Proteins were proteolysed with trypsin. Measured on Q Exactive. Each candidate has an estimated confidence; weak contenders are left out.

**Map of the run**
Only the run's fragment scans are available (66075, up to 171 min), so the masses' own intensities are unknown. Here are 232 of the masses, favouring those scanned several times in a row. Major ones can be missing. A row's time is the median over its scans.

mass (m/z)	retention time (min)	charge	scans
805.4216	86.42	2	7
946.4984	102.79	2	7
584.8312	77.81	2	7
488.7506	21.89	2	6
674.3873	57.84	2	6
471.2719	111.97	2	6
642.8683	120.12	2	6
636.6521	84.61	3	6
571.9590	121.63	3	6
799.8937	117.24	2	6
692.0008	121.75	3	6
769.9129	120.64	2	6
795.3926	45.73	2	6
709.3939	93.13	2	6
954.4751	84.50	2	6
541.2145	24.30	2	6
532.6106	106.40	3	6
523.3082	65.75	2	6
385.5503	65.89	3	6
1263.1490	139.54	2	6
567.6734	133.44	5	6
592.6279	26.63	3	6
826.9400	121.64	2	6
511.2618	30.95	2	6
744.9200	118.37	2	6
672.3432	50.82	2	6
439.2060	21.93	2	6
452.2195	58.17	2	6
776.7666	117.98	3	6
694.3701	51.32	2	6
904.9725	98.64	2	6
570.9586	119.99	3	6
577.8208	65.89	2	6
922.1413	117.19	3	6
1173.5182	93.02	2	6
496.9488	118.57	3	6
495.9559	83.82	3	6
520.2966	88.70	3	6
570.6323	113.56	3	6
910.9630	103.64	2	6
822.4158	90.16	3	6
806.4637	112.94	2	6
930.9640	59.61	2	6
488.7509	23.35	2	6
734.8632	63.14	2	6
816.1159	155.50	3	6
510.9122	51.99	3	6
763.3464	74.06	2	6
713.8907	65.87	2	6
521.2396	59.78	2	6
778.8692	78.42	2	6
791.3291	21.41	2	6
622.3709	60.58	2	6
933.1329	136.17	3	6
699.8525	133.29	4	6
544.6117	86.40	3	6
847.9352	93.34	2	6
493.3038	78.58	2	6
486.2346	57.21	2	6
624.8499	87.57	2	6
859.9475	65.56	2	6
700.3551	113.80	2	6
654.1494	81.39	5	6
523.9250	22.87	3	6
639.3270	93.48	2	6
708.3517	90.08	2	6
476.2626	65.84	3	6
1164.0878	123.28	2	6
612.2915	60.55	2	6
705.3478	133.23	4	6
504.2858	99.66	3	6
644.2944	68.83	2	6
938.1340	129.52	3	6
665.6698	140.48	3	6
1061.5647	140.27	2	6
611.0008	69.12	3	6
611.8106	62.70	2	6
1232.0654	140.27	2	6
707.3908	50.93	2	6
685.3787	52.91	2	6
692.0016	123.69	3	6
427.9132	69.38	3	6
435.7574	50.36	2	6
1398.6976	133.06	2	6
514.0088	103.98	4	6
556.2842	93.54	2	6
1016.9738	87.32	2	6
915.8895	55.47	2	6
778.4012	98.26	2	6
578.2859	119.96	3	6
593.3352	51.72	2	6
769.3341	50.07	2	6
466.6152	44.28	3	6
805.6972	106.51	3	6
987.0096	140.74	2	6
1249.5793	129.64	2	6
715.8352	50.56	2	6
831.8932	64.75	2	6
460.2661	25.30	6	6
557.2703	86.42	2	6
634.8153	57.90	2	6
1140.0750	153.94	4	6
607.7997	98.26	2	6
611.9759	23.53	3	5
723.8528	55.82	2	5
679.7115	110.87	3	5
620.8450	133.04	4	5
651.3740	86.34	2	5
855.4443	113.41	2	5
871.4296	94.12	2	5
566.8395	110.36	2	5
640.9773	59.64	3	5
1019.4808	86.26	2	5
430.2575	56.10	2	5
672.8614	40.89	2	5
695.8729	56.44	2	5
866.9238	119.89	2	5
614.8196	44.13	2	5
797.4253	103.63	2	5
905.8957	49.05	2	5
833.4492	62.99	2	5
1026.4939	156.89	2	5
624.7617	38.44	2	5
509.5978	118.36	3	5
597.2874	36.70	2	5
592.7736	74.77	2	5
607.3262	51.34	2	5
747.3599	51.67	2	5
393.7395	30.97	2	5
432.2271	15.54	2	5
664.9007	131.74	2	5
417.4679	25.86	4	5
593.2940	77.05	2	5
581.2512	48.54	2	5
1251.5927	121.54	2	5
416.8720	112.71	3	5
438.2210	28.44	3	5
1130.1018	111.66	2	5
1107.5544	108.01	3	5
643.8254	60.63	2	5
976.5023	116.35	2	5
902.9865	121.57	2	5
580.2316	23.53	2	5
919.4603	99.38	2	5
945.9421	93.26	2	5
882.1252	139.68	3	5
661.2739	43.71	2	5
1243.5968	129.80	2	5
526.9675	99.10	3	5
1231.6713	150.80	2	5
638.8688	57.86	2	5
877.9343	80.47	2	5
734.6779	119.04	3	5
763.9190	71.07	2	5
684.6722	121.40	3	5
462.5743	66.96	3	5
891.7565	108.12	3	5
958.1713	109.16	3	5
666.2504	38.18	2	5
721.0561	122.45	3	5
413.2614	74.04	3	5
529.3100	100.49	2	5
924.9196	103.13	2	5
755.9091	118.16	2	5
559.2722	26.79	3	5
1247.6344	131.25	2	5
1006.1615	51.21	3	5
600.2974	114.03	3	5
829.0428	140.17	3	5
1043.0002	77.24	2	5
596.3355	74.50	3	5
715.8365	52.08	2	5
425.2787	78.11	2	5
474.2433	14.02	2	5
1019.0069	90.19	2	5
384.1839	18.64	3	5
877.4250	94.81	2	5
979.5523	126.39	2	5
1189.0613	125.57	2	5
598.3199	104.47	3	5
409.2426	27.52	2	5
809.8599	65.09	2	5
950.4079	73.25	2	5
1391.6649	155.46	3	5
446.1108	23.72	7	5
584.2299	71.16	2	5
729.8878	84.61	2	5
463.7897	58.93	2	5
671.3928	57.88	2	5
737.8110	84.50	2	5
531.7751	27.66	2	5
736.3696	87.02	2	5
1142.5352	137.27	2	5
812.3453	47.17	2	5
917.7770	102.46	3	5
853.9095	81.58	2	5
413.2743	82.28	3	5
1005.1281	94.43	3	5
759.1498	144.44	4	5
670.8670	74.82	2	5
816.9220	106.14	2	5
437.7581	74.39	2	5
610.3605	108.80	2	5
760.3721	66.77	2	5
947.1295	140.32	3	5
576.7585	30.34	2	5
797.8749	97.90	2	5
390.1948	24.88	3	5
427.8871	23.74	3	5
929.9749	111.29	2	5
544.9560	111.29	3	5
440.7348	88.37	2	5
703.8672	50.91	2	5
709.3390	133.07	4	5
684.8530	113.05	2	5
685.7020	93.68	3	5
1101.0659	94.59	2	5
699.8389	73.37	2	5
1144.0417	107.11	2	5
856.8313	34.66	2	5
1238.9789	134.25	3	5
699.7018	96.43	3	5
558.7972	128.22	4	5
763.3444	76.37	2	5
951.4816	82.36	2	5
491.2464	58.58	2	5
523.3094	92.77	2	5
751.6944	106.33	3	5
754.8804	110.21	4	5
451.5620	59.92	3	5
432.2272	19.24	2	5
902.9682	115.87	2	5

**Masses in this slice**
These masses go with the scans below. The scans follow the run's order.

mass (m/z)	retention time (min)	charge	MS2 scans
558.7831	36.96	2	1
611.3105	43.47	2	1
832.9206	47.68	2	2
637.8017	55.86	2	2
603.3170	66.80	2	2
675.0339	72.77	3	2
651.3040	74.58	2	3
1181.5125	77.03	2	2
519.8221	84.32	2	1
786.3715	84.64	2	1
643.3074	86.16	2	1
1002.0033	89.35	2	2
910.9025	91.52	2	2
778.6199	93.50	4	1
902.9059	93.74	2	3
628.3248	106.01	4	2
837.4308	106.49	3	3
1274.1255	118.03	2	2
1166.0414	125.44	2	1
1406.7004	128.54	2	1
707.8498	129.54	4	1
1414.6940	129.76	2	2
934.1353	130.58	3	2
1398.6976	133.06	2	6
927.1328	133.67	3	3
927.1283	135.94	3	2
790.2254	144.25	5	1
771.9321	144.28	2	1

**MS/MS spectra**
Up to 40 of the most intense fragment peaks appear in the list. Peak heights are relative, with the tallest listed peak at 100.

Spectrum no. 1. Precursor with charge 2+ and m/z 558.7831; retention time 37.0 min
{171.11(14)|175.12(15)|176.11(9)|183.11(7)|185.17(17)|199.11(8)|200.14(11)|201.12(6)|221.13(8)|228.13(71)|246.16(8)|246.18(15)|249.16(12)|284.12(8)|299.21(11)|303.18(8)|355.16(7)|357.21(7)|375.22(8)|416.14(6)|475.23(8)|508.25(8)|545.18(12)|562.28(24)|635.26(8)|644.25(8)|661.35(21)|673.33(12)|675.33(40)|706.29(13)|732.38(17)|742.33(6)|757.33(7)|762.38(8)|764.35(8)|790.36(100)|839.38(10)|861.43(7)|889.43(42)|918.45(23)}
Annotated peaks: 175.12 y1 +R, 562.28 y5, 661.35 y6 +V, 732.38 y7 +A, 861.43 y8 +E, 918.45 y9 +G, 508.25 y10(2+) +P, 199.11 b2 +TP, 171.11 a2, 228.13 a3, 284.12 int(PGE), 355.16 int(PGEA)
Call: TPGEAVGGIC(cam)R - 0.99

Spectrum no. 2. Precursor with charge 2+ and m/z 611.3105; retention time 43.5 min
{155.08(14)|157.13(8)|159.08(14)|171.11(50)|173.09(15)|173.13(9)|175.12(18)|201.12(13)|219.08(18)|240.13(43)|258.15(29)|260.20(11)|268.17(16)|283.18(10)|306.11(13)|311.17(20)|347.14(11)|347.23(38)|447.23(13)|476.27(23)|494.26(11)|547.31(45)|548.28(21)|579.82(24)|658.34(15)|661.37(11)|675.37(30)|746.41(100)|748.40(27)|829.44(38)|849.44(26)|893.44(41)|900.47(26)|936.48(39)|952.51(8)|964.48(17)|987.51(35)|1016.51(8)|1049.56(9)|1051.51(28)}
Annotated peaks: 260.20 y2 +LK, 347.23 y3 +S, 476.27 y4 +E, 547.31 y5 +A, 675.37 y6 +Q, 746.41 y7 +A, 893.44 y8 +M(ox), 447.23 y8(2+), 964.48 y9 +A, 1051.51 y10 +S, 171.11 b2 +GL, 258.15 b3 +S, 658.34 y6-NH3, 829.44 y8-CH4SO, 987.51 y10-CH4SO, 240.13 b3-H2O, 311.17 b4-H2O, 159.08 int(SA), 173.13 int(LS-CO), 201.12 int(LS), 219.08 int(AM(ox)), 306.11 int(SAM(ox)), 347.14 int(M(ox)AQ)
Call: GLSAM(ox)AQAESLK - 0.99

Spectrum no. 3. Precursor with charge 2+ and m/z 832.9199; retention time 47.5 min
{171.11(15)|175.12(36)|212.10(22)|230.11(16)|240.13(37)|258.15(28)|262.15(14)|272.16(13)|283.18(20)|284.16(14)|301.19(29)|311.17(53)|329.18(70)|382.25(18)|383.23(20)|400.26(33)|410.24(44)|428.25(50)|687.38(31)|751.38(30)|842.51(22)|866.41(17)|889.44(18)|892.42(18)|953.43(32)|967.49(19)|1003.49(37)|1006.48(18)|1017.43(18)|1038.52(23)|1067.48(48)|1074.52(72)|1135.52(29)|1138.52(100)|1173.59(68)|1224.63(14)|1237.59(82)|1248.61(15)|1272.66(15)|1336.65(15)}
Annotated peaks: 175.12 y1 +R, 262.15 y2 +S, 751.38 y7, 866.41 y8 +D, 953.43 y9 +S, 1067.48 y10 +N, 1138.52 y11 +A, 1237.59 y12 +V, 1336.65 y13 +V, 258.15 b3 +VGT, 329.18 b4 +A, 428.25 b5 +V, 240.13 b3-H2O, 311.17 b4-H2O, 410.24 b5-H2O, 301.19 a4, 400.26 a5, 171.11 int(AV), 212.10 int(GTA-H2O), 230.11 int(GTA), 272.16 int(TAV)
Call: VGTAVVANSDGTMSLSR - 0.99

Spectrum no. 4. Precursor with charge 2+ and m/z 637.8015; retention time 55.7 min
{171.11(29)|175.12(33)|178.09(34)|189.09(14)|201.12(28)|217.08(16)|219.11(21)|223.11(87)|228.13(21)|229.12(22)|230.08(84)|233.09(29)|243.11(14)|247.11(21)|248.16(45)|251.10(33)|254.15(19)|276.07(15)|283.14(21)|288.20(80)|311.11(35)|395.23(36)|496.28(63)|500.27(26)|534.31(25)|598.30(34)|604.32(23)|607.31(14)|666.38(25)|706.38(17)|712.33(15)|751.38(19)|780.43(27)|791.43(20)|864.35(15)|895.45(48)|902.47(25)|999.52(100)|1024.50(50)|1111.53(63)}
Annotated peaks: 248.16 y2 +TK, 395.23 y3 +F, 496.28 y4 +T, 666.38 y6 +GL, 780.43 y7 +N, 895.45 y8 +D, 1024.50 y9 +E, 1111.53 y10 +S, 251.10 b2 +YS, 233.09 b2-H2O, 223.11 a2
Call: YSEDNGLTFTK - 0.99

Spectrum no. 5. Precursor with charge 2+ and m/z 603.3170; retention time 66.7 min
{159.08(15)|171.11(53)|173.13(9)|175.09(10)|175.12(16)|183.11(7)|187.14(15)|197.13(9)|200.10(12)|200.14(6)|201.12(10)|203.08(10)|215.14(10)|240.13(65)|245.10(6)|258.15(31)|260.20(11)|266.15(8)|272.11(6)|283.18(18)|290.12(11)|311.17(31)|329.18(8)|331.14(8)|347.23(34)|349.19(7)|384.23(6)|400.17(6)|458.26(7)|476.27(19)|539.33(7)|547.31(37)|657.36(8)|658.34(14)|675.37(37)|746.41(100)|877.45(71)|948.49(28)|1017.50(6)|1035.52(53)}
Against scan 2, the neutral mass is about 15.99 Da lighter. Shared peaks include that scan's b2, b3, y2, y3, y4, y5, y6 and y7. Shifted by that mass: scan 2's y8 to 877.45, y9 to 948.49, y10 to 1035.52.
Annotated peaks: 260.20 y2 +LK, 347.23 y3 +S, 476.27 y4 +E, 547.31 y5 +A, 675.37 y6 +Q, 746.41 y7 +A, 877.45 y8 +M, 948.49 y9 +A, 1035.52 y10 +S, 171.11 b2 +GL, 258.15 b3 +S, 329.18 b4 +A, 458.26 y4-H2O, 657.36 y6-H2O, 658.34 y6-NH3, 1017.50 y10-H2O, 240.13 b3-H2O, 311.17 b4-H2O, 159.08 int(SA), 173.13 int(LS-CO), 175.09 int(AM-CO), 183.11 int(LS-H2O), 200.10 int(AQ), 201.12 int(LS), 203.08 int(AM), 272.11 int(SAM-H2O), 290.12 int(SAM), 331.14 int(MAQ)
Call: GLSAMAQAESLK - 0.99

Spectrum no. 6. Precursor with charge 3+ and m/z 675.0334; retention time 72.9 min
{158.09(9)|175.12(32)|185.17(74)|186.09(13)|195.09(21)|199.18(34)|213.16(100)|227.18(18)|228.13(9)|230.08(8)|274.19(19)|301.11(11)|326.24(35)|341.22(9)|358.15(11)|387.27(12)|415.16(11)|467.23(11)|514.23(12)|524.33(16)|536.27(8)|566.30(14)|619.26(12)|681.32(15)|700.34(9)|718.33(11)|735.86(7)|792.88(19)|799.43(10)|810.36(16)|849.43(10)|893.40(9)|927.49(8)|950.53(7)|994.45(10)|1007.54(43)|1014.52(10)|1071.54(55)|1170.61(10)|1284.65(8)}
Annotated peaks: 175.12 y1 +R, 228.13 b2 +QV, 341.22 b3 +L, 158.09 y1-NH3
Call: QVLDVMKEAQATALYANR selected as M+2 - 0.25

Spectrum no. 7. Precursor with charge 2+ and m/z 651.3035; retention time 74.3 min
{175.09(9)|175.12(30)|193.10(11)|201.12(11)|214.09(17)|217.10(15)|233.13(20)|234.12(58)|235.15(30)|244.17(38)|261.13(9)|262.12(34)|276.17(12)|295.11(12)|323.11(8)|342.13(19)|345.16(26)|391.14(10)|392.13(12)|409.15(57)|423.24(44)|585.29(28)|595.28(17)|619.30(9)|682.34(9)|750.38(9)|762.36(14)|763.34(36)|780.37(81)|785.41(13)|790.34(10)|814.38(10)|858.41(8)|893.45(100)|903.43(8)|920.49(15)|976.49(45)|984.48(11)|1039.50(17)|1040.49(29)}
Annotated peaks: 175.12 y1 +R, 276.17 y2 +T, 423.24 y3 +F, 595.28 y5 +GD, 780.37 y7 +QG, 893.45 y8 +L, 1040.49 y9 +M(ox), 262.12 b2 +NF, 409.15 b3 +M(ox), 762.36 y7-H2O, 763.34 y7-NH3, 976.49 y9-CH4SO, 345.16 b3-CH4SO, 391.14 b3-H2O, 392.13 b3-NH3, 234.12 a2, 619.30 parent-CH4SO(2+), 233.13 int(M(ox)L-CO), 261.13 int(M(ox)L), 295.11 int(FM(ox))
Call: NFM(ox)LQGGDFTR - 0.50; alternatively NFM(ox)IQGGDFTR - 0.50

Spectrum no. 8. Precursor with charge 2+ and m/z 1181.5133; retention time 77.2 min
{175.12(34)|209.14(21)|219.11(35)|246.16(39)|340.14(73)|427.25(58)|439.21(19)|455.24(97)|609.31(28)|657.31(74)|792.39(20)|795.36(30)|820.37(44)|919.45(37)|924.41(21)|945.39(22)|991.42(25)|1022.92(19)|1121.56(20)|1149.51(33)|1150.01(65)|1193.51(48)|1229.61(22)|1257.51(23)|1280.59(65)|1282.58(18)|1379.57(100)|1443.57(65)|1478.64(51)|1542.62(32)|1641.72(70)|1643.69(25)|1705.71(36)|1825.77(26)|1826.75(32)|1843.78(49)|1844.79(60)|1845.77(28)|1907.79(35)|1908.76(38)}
Annotated peaks: 175.12 y1 +R, 246.16 y2 +A, 609.31 y5 +FSE, 795.36 y7 +GE, 924.41 y8 +E, 1257.51 y11 +GM(ox)E, 1443.57 y13 +GE, 1542.62 y14 +V, 1705.71 y15 +Y, 1907.79 y16 +W(ox), 1022.92 y17(2+) +H, 219.11 b2 +AF, 455.24 b4 +VH, 657.31 b5 +W(ox), 820.37 b6 +Y, 919.45 b7 +V, 1193.51 y11-CH4SO, 1379.57 y13-CH4SO, 1478.64 y14-CH4SO, 1843.78 y16-CH4SO, 945.39 y16-H2O(2+), 427.25 a4, 792.39 a6, 1149.51 parent-CH4SO(2+), 340.14 int(HW(ox)), 439.21 int(VHW(ox)), 1150.01 parent-CH4SO(2+) iso1, 1844.79 y16-CH4SO iso1
Call: AFVHW(ox)YVGEGM(ox)EEGEFSEAR - 0.90

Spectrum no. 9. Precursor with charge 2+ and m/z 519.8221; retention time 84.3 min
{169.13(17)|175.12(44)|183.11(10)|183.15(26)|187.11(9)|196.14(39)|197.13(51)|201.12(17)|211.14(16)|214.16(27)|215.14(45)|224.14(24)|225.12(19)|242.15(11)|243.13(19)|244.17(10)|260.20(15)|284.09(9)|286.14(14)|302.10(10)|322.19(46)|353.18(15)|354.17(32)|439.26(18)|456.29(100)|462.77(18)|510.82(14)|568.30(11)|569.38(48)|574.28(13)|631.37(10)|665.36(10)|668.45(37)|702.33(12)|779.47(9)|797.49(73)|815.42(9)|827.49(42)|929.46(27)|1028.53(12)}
Annotated peaks: 175.12 y1 +R, 456.29 y4 +PLA, 569.38 y5 +L, 668.45 y6 +V, 797.49 y7 +E, 242.15 b2 +QL, 439.26 y4-NH3, 779.47 y7-H2O, 224.14 b2-H2O, 225.12 b2-NH3, 353.18 b3-H2O, 354.17 b3-NH3, 214.16 a2, 510.82 parent-H2O(2+), 183.15 int(LP-CO), 211.14 int(LP), 215.14 int(LE-CO), 243.13 int(LE)
Call: QLEVLPLAR - 0.99

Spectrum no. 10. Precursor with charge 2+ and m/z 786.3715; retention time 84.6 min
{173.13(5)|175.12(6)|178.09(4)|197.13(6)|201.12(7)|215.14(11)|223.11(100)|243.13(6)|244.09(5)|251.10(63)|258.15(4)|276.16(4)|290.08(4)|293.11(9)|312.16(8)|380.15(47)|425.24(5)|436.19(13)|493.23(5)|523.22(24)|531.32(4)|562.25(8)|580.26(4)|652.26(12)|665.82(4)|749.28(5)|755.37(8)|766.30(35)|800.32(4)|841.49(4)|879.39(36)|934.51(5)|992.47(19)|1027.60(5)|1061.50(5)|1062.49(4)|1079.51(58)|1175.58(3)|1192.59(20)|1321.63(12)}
Annotated peaks: 276.16 y2 +EK, 436.19 y3 +C(cam), 523.22 y4 +S, 652.26 y5 +E, 766.30 y6 +N, 879.39 y7 +L, 992.47 y8 +L, 1079.51 y9 +S, 1192.59 y10 +I, 1321.63 y11 +E, 251.10 b2 +SY, 380.15 b3 +E, 493.23 b4 +I, 580.26 b5 +S, 258.15 y2-H2O, 749.28 y6-NH3, 1061.50 y9-H2O, 1062.49 y9-NH3, 562.25 b5-H2O, 223.11 a2, 173.13 int(IS-CO), 201.12 int(IS), 215.14 int(EI-CO), 243.13 int(EI), 244.09 int(NE), 290.08 int(C(cam)E), 293.11 int(YE)
Call: SYEISLLNESC(cam)EK - 0.99

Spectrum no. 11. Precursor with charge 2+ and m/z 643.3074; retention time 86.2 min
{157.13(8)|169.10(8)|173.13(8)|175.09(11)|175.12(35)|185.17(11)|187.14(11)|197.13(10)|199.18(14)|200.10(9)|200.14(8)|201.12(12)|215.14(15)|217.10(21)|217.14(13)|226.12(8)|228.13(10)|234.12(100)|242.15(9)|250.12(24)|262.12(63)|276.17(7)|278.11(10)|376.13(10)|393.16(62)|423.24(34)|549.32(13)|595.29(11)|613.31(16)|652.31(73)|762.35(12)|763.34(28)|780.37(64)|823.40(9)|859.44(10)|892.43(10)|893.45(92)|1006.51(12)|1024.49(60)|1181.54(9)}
Annotated peaks: 175.12 y1 +R, 276.17 y2 +T, 423.24 y3 +F, 595.29 y5 +GD, 652.31 y6 +G, 780.37 y7 +Q, 893.45 y8 +L, 1024.49 y9 +M, 262.12 b2 +NF, 393.16 b3 +M, 762.35 y7-H2O, 763.34 y7-NH3, 376.13 b3-NH3, 234.12 a2, 242.15 int(LQ)
Call: NFMLQGGDFTR - 0.50; alternatively NFMIQGGDFTR - 0.50

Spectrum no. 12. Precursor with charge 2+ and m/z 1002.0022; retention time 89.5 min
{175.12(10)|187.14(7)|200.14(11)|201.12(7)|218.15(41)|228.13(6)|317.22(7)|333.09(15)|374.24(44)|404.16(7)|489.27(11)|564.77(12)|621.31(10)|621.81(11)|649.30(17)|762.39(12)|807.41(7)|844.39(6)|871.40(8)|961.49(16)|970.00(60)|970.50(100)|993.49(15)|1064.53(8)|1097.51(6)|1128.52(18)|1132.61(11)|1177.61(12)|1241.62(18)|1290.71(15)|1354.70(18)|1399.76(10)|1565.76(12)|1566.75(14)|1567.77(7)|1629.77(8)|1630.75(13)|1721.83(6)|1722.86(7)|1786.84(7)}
Annotated peaks: 218.15 y2 +AK, 317.22 y3 +V, 374.24 y4 +G, 489.27 y5 +D, 649.30 y6 +C(cam), 762.39 y7 +L, 871.40 b7, 1128.52 b9 +WA, 564.77 b9(2+), 1241.62 b10 +L, 621.31 b10(2+), 1354.70 b11 +L, 1629.77 b13 +C(cam)D, 200.14 y2-H2O, 201.12 y2-NH3, 807.41 b7-CH4SO, 1064.53 b9-CH4SO, 1177.61 b10-CH4SO, 1290.71 b11-CH4SO, 1565.76 b13-CH4SO, 970.00 parent-CH4SO(2+), 993.49 parent-NH3(2+), 228.13 int(GVA), 333.09 int(C(cam)DG), 621.81 b10(2+) iso1, 970.50 parent-CH4SO(2+) iso1, 1566.75 b13-CH4SO iso1
Call: RPINNM(ox)EWALLC(cam)DGVAK - 0.99

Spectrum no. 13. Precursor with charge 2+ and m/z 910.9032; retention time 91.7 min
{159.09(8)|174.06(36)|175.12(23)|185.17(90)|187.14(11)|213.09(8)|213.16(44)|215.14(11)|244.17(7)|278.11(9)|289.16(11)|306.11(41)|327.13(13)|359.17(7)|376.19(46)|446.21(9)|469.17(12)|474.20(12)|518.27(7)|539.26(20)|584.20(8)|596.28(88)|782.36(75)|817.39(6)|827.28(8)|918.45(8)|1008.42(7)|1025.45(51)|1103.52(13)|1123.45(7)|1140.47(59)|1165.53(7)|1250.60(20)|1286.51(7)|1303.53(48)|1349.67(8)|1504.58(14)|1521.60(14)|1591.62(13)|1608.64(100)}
Annotated peaks: 175.12 y1 +R, 289.16 y2 +N, 376.19 y3 +S, 539.26 y4 +Y, 596.28 y5 +G, 782.36 y6 +W, 1025.45 y8 +NE, 1140.47 y9 +D, 1303.53 y10 +Y, 1521.60 y11 +W(diox), 1608.64 y12 +S, 213.16 b2 +LV, 518.27 b4 +SW(diox), 359.17 y3-NH3, 1008.42 y8-NH3, 1123.45 y9-NH3, 1286.51 y10-NH3, 1504.58 y11-NH3, 1591.62 y12-NH3, 185.17 a2, 278.11 int(SW(diox)-CO), 306.11 int(SW(diox)), 469.17 int(SW(diox)Y), 584.20 int(SW(diox)YD), 159.09 Imm-W
Call: LVSW(diox)YDNEWGYSNR - 0.90

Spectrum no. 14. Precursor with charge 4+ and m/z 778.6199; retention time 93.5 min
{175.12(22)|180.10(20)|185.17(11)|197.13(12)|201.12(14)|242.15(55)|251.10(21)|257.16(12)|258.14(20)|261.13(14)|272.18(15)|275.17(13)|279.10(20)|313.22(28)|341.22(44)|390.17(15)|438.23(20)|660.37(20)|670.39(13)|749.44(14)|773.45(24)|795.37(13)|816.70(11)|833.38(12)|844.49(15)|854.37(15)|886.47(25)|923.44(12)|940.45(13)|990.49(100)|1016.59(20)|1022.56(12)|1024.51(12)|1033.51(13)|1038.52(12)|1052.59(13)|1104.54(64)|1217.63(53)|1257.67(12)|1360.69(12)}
Annotated peaks: 275.17 y2 +QK, 438.23 y3 +Y, 923.44 y7, 1024.51 y8 +T, 660.37 b5, 773.45 b6 +L, 844.49 b7 +A, 1016.59 b9 +TA, 854.37 b22(3+), 257.16 y2-H2O, 258.14 y2-NH3
Call: RIWFGLATAHDFESHDGM(ox)TEENLYQK - 0.90

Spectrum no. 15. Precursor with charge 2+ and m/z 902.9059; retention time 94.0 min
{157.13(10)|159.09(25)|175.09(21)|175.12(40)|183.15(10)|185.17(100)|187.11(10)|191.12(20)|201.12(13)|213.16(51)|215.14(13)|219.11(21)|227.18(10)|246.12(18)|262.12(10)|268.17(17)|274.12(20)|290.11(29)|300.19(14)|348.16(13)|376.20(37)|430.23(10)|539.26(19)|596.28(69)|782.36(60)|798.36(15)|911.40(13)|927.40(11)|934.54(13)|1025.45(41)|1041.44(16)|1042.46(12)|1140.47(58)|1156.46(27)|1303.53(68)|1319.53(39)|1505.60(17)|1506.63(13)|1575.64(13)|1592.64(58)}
Relative to scan 13, the neutral mass is about 15.99 Da lighter. Recurring here: that scan's y1, y3, y4, y5, y6, y8, y9 and y10. Moved by the same mass: scan 13's y11 to 1505.60, y12 to 1592.64.
Annotated peaks: 175.12 y1 +R, 376.20 y3 +SN, 539.26 y4 +Y, 596.28 y5 +G, 782.36 y6 +W, 911.40 y7 +E, 1025.45 y8 +N, 1140.47 y9 +D, 1303.53 y10 +Y, 1505.60 y11 +W(ox), 1592.64 y12 +S, 213.16 b2 +LV, 300.19 b3 +S, 185.17 a2, 187.11 int(VS), 262.12 int(SW(ox)-CO), 290.11 int(SW(ox)), 159.09 Imm-W
Call: LVSW(ox)YDNEWGYSNR - 0.70

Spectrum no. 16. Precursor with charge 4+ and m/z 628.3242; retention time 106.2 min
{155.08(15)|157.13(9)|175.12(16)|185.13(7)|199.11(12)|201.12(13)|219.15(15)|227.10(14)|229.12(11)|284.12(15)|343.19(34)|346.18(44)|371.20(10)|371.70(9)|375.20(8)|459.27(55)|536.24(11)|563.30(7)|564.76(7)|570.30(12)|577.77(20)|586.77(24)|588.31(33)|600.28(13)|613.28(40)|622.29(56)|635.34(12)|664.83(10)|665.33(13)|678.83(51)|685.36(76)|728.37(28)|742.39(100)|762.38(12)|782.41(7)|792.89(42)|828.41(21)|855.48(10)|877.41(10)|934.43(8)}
Annotated peaks: 175.12 y1 +R, 346.18 y3 +GN, 459.27 y4 +L, 588.31 y5 +E, 685.36 y6 +P, 343.19 y6(2+), 742.39 y7 +G, 371.70 y7(2+), 855.48 y8 +I, 371.20 b3 +RVD, 762.38 b6 +LYD, 877.41 b7 +D, 934.43 b8 +G, 536.24 b9(2+) +H, 586.77 b10(2+) +T, 622.29 b11(2+) +A, 678.83 b12(2+) +I, 728.37 b13(2+) +V, 792.89 b14(2+) +E, 828.41 b15(2+) +A, 570.30 y5-H2O, 577.77 b10-H2O(2+), 613.28 b11-H2O(2+), 155.08 int(GP), 157.13 int(AI-CO), 185.13 int(AI), 199.11 int(PE-CO), 201.12 int(DL-CO), 227.10 int(PE), 229.12 int(DL), 284.12 int(GPE)
Call: RVDLYDDGHTAIVEAIGPELGNR - 0.99

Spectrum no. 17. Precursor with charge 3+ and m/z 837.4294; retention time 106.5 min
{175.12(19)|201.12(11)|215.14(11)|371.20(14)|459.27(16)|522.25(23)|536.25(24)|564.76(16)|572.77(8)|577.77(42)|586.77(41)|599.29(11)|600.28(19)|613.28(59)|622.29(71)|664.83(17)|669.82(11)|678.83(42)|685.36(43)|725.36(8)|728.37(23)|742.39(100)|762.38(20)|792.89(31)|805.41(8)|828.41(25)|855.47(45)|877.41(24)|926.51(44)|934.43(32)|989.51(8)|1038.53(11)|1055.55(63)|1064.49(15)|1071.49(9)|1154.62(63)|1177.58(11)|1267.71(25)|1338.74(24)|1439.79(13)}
Same neutral mass as scan 16, at another charge and at about the same time. Recurring here: that scan's b13(2+), b14(2+), b15(2+), y1, y4, y6, y7 and y8.
Annotated peaks: 175.12 y1 +R, 459.27 y4 +LGN, 685.36 y6 +PE, 742.39 y7 +G, 855.47 y8 +I, 926.51 y9 +A, 1055.55 y10 +E, 1154.62 y11 +V, 1267.71 y12 +I, 1338.74 y13 +A, 1439.79 y14 +T, 1177.58 y22(2+), 371.20 b3 +RVD, 762.38 b6 +LYD, 877.41 b7 +D, 934.43 b8 +G, 1071.49 b9 +H, 536.25 b9(2+), 586.77 b10(2+) +T, 622.29 b11(2+) +A, 678.83 b12(2+) +I, 728.37 b13(2+) +V, 792.89 b14(2+) +E, 828.41 b15(2+) +A, 725.36 y7-NH3, 1038.53 y10-NH3, 577.77 b10-H2O(2+), 613.28 b11-H2O(2+), 669.82 b12-H2O(2+)
Call: RVDLYDDGHTAIVEAIGPELGNR - 0.99

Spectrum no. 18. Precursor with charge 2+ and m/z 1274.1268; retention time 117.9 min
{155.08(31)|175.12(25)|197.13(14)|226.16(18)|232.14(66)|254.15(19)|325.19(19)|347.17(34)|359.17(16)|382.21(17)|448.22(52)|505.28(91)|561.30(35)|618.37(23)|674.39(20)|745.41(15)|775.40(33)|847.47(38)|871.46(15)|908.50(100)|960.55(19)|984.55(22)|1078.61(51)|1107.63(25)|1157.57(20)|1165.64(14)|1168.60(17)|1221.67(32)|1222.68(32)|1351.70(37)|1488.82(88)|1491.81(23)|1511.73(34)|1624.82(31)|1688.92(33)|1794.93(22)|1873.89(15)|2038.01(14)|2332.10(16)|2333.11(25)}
Annotated peaks: 175.12 y1 +R, 232.14 y2 +G, 448.22 y4 +TD, 561.30 y5 +I, 674.39 y6 +L, 908.50 y8 +PH, 1078.61 y10 +GL, 1351.70 y13 +GTD, 1511.73 y14 +C(cam), 1624.82 y15 +L, 1794.93 y17 +GL, 2038.01 y20 +GDA, 347.17 b3 +FAQ
Call: FAQYGDAGLLC(cam)GTDGLPHLITDGR - 0.99

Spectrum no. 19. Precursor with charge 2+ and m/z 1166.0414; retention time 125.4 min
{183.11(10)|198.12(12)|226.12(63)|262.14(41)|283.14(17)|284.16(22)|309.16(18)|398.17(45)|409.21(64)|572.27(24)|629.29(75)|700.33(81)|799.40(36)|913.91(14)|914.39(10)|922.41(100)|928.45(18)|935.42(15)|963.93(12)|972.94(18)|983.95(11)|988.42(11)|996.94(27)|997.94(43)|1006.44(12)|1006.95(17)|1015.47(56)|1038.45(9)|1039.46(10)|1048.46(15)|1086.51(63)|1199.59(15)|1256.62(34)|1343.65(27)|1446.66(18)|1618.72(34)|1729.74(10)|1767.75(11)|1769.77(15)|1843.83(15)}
Annotated peaks: 262.14 y2 +DK, 409.21 y3 +F, 572.27 y4 +Y, 629.29 y5 +G, 700.33 y6 +A, 799.40 y7 +V, 928.45 y8 +E, 1015.47 y9 +S, 1086.51 y10 +A, 1199.59 y11 +L, 1256.62 y12 +G, 1343.65 y13 +S, 1618.72 y15 +DC(cam), 198.12 int(PQ-CO), 226.12 int(PQ), 283.14 int(PQG), 398.17 int(PQGD)
Call: KLSTPQGDC(cam)SGLASEVAGYFDK selected as M+1 - 0.45; alternatively KLSTPQ(deam)GDC(cam)SGLASEVAGYFDK - 0.25

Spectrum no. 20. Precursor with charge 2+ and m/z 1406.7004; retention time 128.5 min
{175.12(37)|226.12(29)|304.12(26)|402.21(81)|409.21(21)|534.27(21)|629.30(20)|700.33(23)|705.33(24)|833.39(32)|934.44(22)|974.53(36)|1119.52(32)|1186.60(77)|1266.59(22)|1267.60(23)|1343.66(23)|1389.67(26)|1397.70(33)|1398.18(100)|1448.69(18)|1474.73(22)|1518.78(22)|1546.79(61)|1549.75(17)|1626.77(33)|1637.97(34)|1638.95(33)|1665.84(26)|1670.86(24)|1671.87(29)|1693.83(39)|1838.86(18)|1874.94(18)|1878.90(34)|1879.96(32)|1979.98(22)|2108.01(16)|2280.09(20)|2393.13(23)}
Annotated peaks: 534.27 y4, 705.33 y6 +GN, 833.39 y8 +GA, 934.44 y9 +T, 1119.52 y11 +GQ, 1266.59 y12 +F, 1626.77 y15 +NFV, 1838.86 y17 +PD, 226.12 b3 +AGP, 974.53 b9, 1186.60 b11 +PD, 1546.79 b14 +NFV, 1693.83 b15 +F, 1878.90 b17 +GQ, 1979.98 b18 +T, 2108.01 b20 +GA, 2393.13 b23 +GNN, 402.21 y3-H2O, 1518.78 a14, 1397.70 parent-H2O(2+), 1398.18 parent-NH3(2+), 1267.60 y12 iso1
Call: AGPFGQLFRPDNFVFGQTGAGNNW(ox)AK - 0.40

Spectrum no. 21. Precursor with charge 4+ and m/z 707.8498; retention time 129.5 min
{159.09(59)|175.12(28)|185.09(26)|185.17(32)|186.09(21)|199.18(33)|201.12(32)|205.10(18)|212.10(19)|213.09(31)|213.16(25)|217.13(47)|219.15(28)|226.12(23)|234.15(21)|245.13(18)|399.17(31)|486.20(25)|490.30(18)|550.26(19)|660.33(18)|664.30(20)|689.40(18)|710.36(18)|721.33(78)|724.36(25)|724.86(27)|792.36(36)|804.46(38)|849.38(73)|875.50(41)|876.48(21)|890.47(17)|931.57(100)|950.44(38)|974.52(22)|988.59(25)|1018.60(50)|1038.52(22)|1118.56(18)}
Annotated peaks: 550.26 y4, 664.30 y5 +N, 721.33 y6 +G, 792.36 y7 +A, 849.38 y8 +G, 950.44 y9 +T, 226.12 b3 +AGP, 974.52 b9, 724.36 b13(2+), 201.12 y2-NH3, 186.09 int(GAG), 159.09 Imm-W, 724.86 b13(2+) iso1
Call: AGPFGQLFRPDNFVFGQTGAGNNW(diox)AK - 0.40

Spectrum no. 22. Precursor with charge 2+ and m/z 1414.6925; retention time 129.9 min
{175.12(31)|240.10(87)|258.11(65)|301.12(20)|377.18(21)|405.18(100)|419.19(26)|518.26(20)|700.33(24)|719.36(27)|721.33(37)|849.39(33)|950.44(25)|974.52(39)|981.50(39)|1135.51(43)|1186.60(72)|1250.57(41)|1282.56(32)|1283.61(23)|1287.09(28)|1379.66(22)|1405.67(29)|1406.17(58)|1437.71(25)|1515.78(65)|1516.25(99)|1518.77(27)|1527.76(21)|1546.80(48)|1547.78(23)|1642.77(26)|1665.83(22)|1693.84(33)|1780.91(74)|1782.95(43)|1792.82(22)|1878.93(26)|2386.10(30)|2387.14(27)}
Annotated peaks: 721.33 y6, 849.39 y8 +GA, 950.44 y9 +T, 1135.51 y11 +GQ, 1282.56 y12 +F, 1642.77 y15 +NFV, 974.52 b9, 1186.60 b11 +PD, 1546.80 b14 +NFV, 1693.84 b15 +F, 1878.93 b17 +GQ, 419.19 y3-NH3, 1283.61 b12-NH3, 981.50 b18-H2O(2+), 1405.67 parent-H2O(2+), 1406.17 parent-NH3(2+)
Call: AGPFGQLFRPDNFVFGQTGAGNNW(diox)AK - 0.40

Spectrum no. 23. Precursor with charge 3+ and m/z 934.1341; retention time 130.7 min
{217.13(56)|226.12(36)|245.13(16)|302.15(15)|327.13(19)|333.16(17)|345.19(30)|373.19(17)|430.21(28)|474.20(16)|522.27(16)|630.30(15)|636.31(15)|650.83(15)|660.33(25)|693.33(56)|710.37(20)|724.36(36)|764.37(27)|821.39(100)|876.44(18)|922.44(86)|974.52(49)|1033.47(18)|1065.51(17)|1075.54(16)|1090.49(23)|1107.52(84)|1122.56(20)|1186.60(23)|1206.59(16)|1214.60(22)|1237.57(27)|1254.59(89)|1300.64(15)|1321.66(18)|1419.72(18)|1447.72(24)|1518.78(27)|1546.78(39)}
Annotated peaks: 522.27 y4, 636.31 y5 +N, 693.33 y6 +G, 764.37 y7 +A, 821.39 y8 +G, 922.44 y9 +T, 1107.52 y11 +GQ, 1254.59 y12 +F, 1065.51 y19(2+), 1214.60 y22(2+) +GQL, 226.12 b3 +AGP, 373.19 b4 +F, 430.21 b5 +G, 974.52 b9, 1186.60 b11 +PD, 1300.64 b12 +N, 650.83 b12(2+), 1447.72 b13 +F, 724.36 b13(2+), 1546.78 b14 +V, 1033.47 y10-NH3, 1090.49 y11-NH3, 1237.57 y12-NH3, 345.19 a4, 1419.72 a13, 1518.78 a14, 217.13 int(PF-CO), 245.13 int(PF), 302.15 int(GPF), 327.13 int(PDN), 333.16 int(FGQ), 474.20 int(PDNF)
Call: AGPFGQLFRPDNFVFGQTGAGNNW(kyn)AK - 0.85

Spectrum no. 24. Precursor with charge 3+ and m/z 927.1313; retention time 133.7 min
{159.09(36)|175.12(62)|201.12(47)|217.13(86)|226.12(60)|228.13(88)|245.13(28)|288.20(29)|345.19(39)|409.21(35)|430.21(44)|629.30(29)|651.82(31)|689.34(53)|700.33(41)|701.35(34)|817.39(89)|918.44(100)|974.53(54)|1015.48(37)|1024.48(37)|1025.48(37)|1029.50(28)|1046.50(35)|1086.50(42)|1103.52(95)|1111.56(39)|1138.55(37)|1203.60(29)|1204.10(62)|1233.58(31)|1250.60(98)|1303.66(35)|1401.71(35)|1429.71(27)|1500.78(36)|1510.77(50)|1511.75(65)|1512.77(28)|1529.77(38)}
Annotated peaks: 689.34 y6, 817.39 y8 +GA, 409.21 y8(2+), 918.44 y9 +T, 1046.50 y10 +Q, 1103.52 y11 +G, 1250.60 y12 +F, 1111.56 y20(2+), 1204.10 y22(2+) +GQ, 226.12 b3 +AGP, 430.21 b5 +FG, 974.53 b9, 1529.77 b14, 201.12 y2-NH3, 1086.50 y11-NH3, 1233.58 y12-NH3, 1511.75 b14-H2O, 217.13 int(PF-CO), 245.13 int(PF), 159.09 Imm-W
Call: AGPFGQLFRPDN(-nh3)FVFGQTGAGNNWAK - 0.35

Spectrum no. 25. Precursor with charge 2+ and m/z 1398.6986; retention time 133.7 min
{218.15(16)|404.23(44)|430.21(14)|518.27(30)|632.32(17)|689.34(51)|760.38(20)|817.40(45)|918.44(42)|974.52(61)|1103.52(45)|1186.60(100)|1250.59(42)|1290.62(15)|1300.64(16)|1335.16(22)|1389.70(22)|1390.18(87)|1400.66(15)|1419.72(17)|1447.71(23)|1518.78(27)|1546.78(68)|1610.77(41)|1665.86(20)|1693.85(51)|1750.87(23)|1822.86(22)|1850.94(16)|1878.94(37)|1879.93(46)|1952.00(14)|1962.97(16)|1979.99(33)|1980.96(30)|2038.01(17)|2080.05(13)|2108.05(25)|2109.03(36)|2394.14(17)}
Against scan 23, this peptide measures about 4.00 Da lighter. The peaks in common include scan 23's b5, b9, b11, b12, b13 and b14. Moved by the same mass: scan 23's y4 to 518.27, y5 to 632.32, y6 to 689.34, y7 to 760.38, y8 to 817.40.
Annotated peaks: 218.15 y2 +AK, 404.23 y3 +W, 518.27 y4 +N, 632.32 y5 +N, 689.34 y6 +G, 760.38 y7 +A, 817.40 y8 +G, 918.44 y9 +T, 1103.52 y11 +GQ, 1250.59 y12 +F, 1610.77 y15 +NFV, 1822.86 y17 +PD, 430.21 b5, 974.52 b9, 1186.60 b11 +PD, 1300.64 b12 +N, 1447.71 b13 +F, 1546.78 b14 +V, 1693.85 b15 +F, 1750.87 b16 +G, 1878.94 b17 +Q, 1979.99 b18 +T, 2108.05 b20 +GA, 1419.72 a13, 1518.78 a14, 1665.86 a15, 1850.94 a17, 1952.00 a18, 2080.05 a20, 1390.18 parent-NH3(2+), 1879.93 b17 iso1, 2109.03 b20 iso1
Call: AGPFGQLFRPDNFVFGQTGAGNNWAK - 0.99

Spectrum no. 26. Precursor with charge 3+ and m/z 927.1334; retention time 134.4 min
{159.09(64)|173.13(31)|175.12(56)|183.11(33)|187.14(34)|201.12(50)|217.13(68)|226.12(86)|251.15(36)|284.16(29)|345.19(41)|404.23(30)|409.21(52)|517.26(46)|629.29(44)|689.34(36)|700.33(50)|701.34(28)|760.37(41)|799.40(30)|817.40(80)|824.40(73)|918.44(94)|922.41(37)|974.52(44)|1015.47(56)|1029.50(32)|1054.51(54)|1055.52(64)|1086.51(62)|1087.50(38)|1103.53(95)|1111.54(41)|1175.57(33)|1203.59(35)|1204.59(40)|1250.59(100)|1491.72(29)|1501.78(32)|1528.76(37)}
Annotated peaks: 404.23 y3 +WAK, 689.34 y6 +GNN, 760.37 y7 +A, 817.40 y8 +G, 918.44 y9 +T, 1103.53 y11 +GQ, 1250.59 y12 +F, 1111.54 y20(2+), 1175.57 y21(2+) +Q, 226.12 b3 +AGP, 974.52 b9, 201.12 y2-NH3, 159.09 Imm-W
Call: AGPFGQLFRPDN(-nh3)FVFGQTGAGNNWAK - 0.35

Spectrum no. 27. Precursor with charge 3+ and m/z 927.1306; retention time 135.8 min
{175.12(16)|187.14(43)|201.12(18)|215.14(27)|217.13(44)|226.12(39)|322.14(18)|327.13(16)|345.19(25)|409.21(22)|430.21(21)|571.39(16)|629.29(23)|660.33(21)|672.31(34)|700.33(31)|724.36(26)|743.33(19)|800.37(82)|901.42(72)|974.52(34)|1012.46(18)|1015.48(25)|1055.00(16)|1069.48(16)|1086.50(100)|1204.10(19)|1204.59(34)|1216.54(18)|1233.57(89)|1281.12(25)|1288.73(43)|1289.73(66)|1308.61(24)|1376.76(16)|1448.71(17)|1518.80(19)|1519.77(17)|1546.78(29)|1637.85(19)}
Annotated peaks: 672.31 y6, 800.37 y8 +GA, 901.42 y9 +T, 1086.50 y11 +GQ, 1233.57 y12 +F, 1055.00 y19(2+), 226.12 b3 +AGP, 430.21 b5 +FG, 974.52 b9, 724.36 b13(2+), 1546.78 b14 +V, 201.12 y2-NH3, 1012.46 y10-NH3, 1069.48 y11-NH3, 1216.54 y12-NH3, 1308.61 b25-NH3(2+), 1518.80 a14, 327.13 int(PDN)
Call: AGPFGQLFRPDNFVFGQTGAGNN(-nh3)WAK - 0.20; alternatively AGPFGQLFRPDNFVFGQTGAGN(-nh3)NWAK - 0.20

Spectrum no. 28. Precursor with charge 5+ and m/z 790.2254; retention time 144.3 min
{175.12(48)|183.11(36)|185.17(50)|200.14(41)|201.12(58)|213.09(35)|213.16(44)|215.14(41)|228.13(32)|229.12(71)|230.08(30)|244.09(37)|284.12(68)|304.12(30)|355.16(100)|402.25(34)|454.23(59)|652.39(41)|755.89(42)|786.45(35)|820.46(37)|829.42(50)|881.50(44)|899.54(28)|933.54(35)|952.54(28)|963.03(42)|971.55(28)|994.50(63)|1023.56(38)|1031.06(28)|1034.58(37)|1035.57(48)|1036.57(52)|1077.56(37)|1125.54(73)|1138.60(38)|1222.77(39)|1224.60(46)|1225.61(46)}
Annotated peaks: 175.12 y1 +R, 402.25 y3 +LN, 652.39 y5 +HL, 881.50 y7 +TQ, 952.54 y8 +A, 1023.56 y9 +A, 1138.60 y10 +D, 755.89 y14(2+), 829.42 y15(2+) +F, 228.13 b2 +QV, 786.45 b14(2+), 971.55 b18(2+), 963.03 b18-NH3(2+), 1036.57 b19-NH3(2+), 200.14 a2
Call: QVAGTLKLELAQYREVAAFAQFGSDLDAATQHLLNR selected as M+2 - 0.85

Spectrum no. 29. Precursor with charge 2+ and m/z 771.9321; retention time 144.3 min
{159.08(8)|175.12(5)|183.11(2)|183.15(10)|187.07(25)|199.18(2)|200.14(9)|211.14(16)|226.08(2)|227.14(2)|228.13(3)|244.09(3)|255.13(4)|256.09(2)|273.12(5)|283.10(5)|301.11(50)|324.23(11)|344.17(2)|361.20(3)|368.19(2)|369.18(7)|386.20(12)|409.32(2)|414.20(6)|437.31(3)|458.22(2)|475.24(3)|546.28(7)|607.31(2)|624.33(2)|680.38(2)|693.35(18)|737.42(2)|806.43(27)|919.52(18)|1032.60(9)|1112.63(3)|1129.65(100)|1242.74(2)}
Annotated peaks: 175.12 y1 +R, 361.20 y2 +W, 475.24 y3 +N, 546.28 y4 +A, 693.35 y5 +F, 806.43 y6 +I, 919.52 y7 +I, 1032.60 y8 +L, 1129.65 y9 +P, 1242.74 y10 +L, 187.07 b2 +GE, 301.11 b3 +N, 414.20 b4 +L, 624.33 b6 +PL, 737.42 b7 +I, 344.17 y2-NH3, 458.22 y3-NH3, 1112.63 y9-NH3, 283.10 b3-H2O, 607.31 b6-NH3, 159.08 a2, 273.12 a3, 386.20 a4, 183.15 int(LP-CO), 200.14 int(NL-CO), 211.14 int(LP), 226.08 int(EN-H2O), 228.13 int(NL), 244.09 int(EN), 324.23 int(LPL), 437.31 int(LPLI)
Call: GENLPLIIFANWR - 0.99

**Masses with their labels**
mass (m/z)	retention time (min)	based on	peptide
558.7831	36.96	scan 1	TPGEAVGGIC(cam)R
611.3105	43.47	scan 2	GLSAM(ox)AQAESLK
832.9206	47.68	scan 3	VGTAVVANSDGTMSLSR
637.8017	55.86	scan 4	YSEDNGLTFTK
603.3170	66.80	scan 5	GLSAMAQAESLK
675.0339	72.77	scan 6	QVLDVMKEAQATALYANR selected as M+2 (only a guess)
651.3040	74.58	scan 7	NFM(ox)LQGGDFTR (I or L uncertain)
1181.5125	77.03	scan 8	AFVHW(ox)YVGEGM(ox)EEGEFSEAR
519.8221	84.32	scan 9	QLEVLPLAR
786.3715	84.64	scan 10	SYEISLLNESC(cam)EK
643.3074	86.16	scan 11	NFMLQGGDFTR (I or L uncertain)
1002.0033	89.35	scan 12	RPINNM(ox)EWALLC(cam)DGVAK
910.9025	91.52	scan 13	LVSW(diox)YDNEWGYSNR
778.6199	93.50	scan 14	RIWFGLATAHDFESHDGM(ox)TEENLYQK
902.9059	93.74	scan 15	LVSW(ox)YDNEWGYSNR (uncertain)
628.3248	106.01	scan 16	RVDLYDDGHTAIVEAIGPELGNR
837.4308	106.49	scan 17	RVDLYDDGHTAIVEAIGPELGNR
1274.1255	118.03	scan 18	FAQYGDAGLLC(cam)GTDGLPHLITDGR
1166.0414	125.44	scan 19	KLSTPQGDC(cam)SGLASEVAGYFDK selected as M+1 (only a guess)
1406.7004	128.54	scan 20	AGPFGQLFRPDNFVFGQTGAGNNW(ox)AK (only a guess)
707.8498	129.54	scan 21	AGPFGQLFRPDNFVFGQTGAGNNW(diox)AK (only a guess)
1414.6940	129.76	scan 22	AGPFGQLFRPDNFVFGQTGAGNNW(diox)AK (only a guess)
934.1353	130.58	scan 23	AGPFGQLFRPDNFVFGQTGAGNNW(kyn)AK
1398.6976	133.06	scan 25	AGPFGQLFRPDNFVFGQTGAGNNWAK
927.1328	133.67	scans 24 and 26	AGPFGQLFRPDN(-nh3)FVFGQTGAGNNWAK (only a guess)
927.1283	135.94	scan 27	AGPFGQLFRPDNFVFGQTGAGNN(-nh3)WAK (only a guess)
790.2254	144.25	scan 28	QVAGTLKLELAQYREVAAFAQFGSDLDAATQHLLNR selected as M+2
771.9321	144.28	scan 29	GENLPLIIFANWR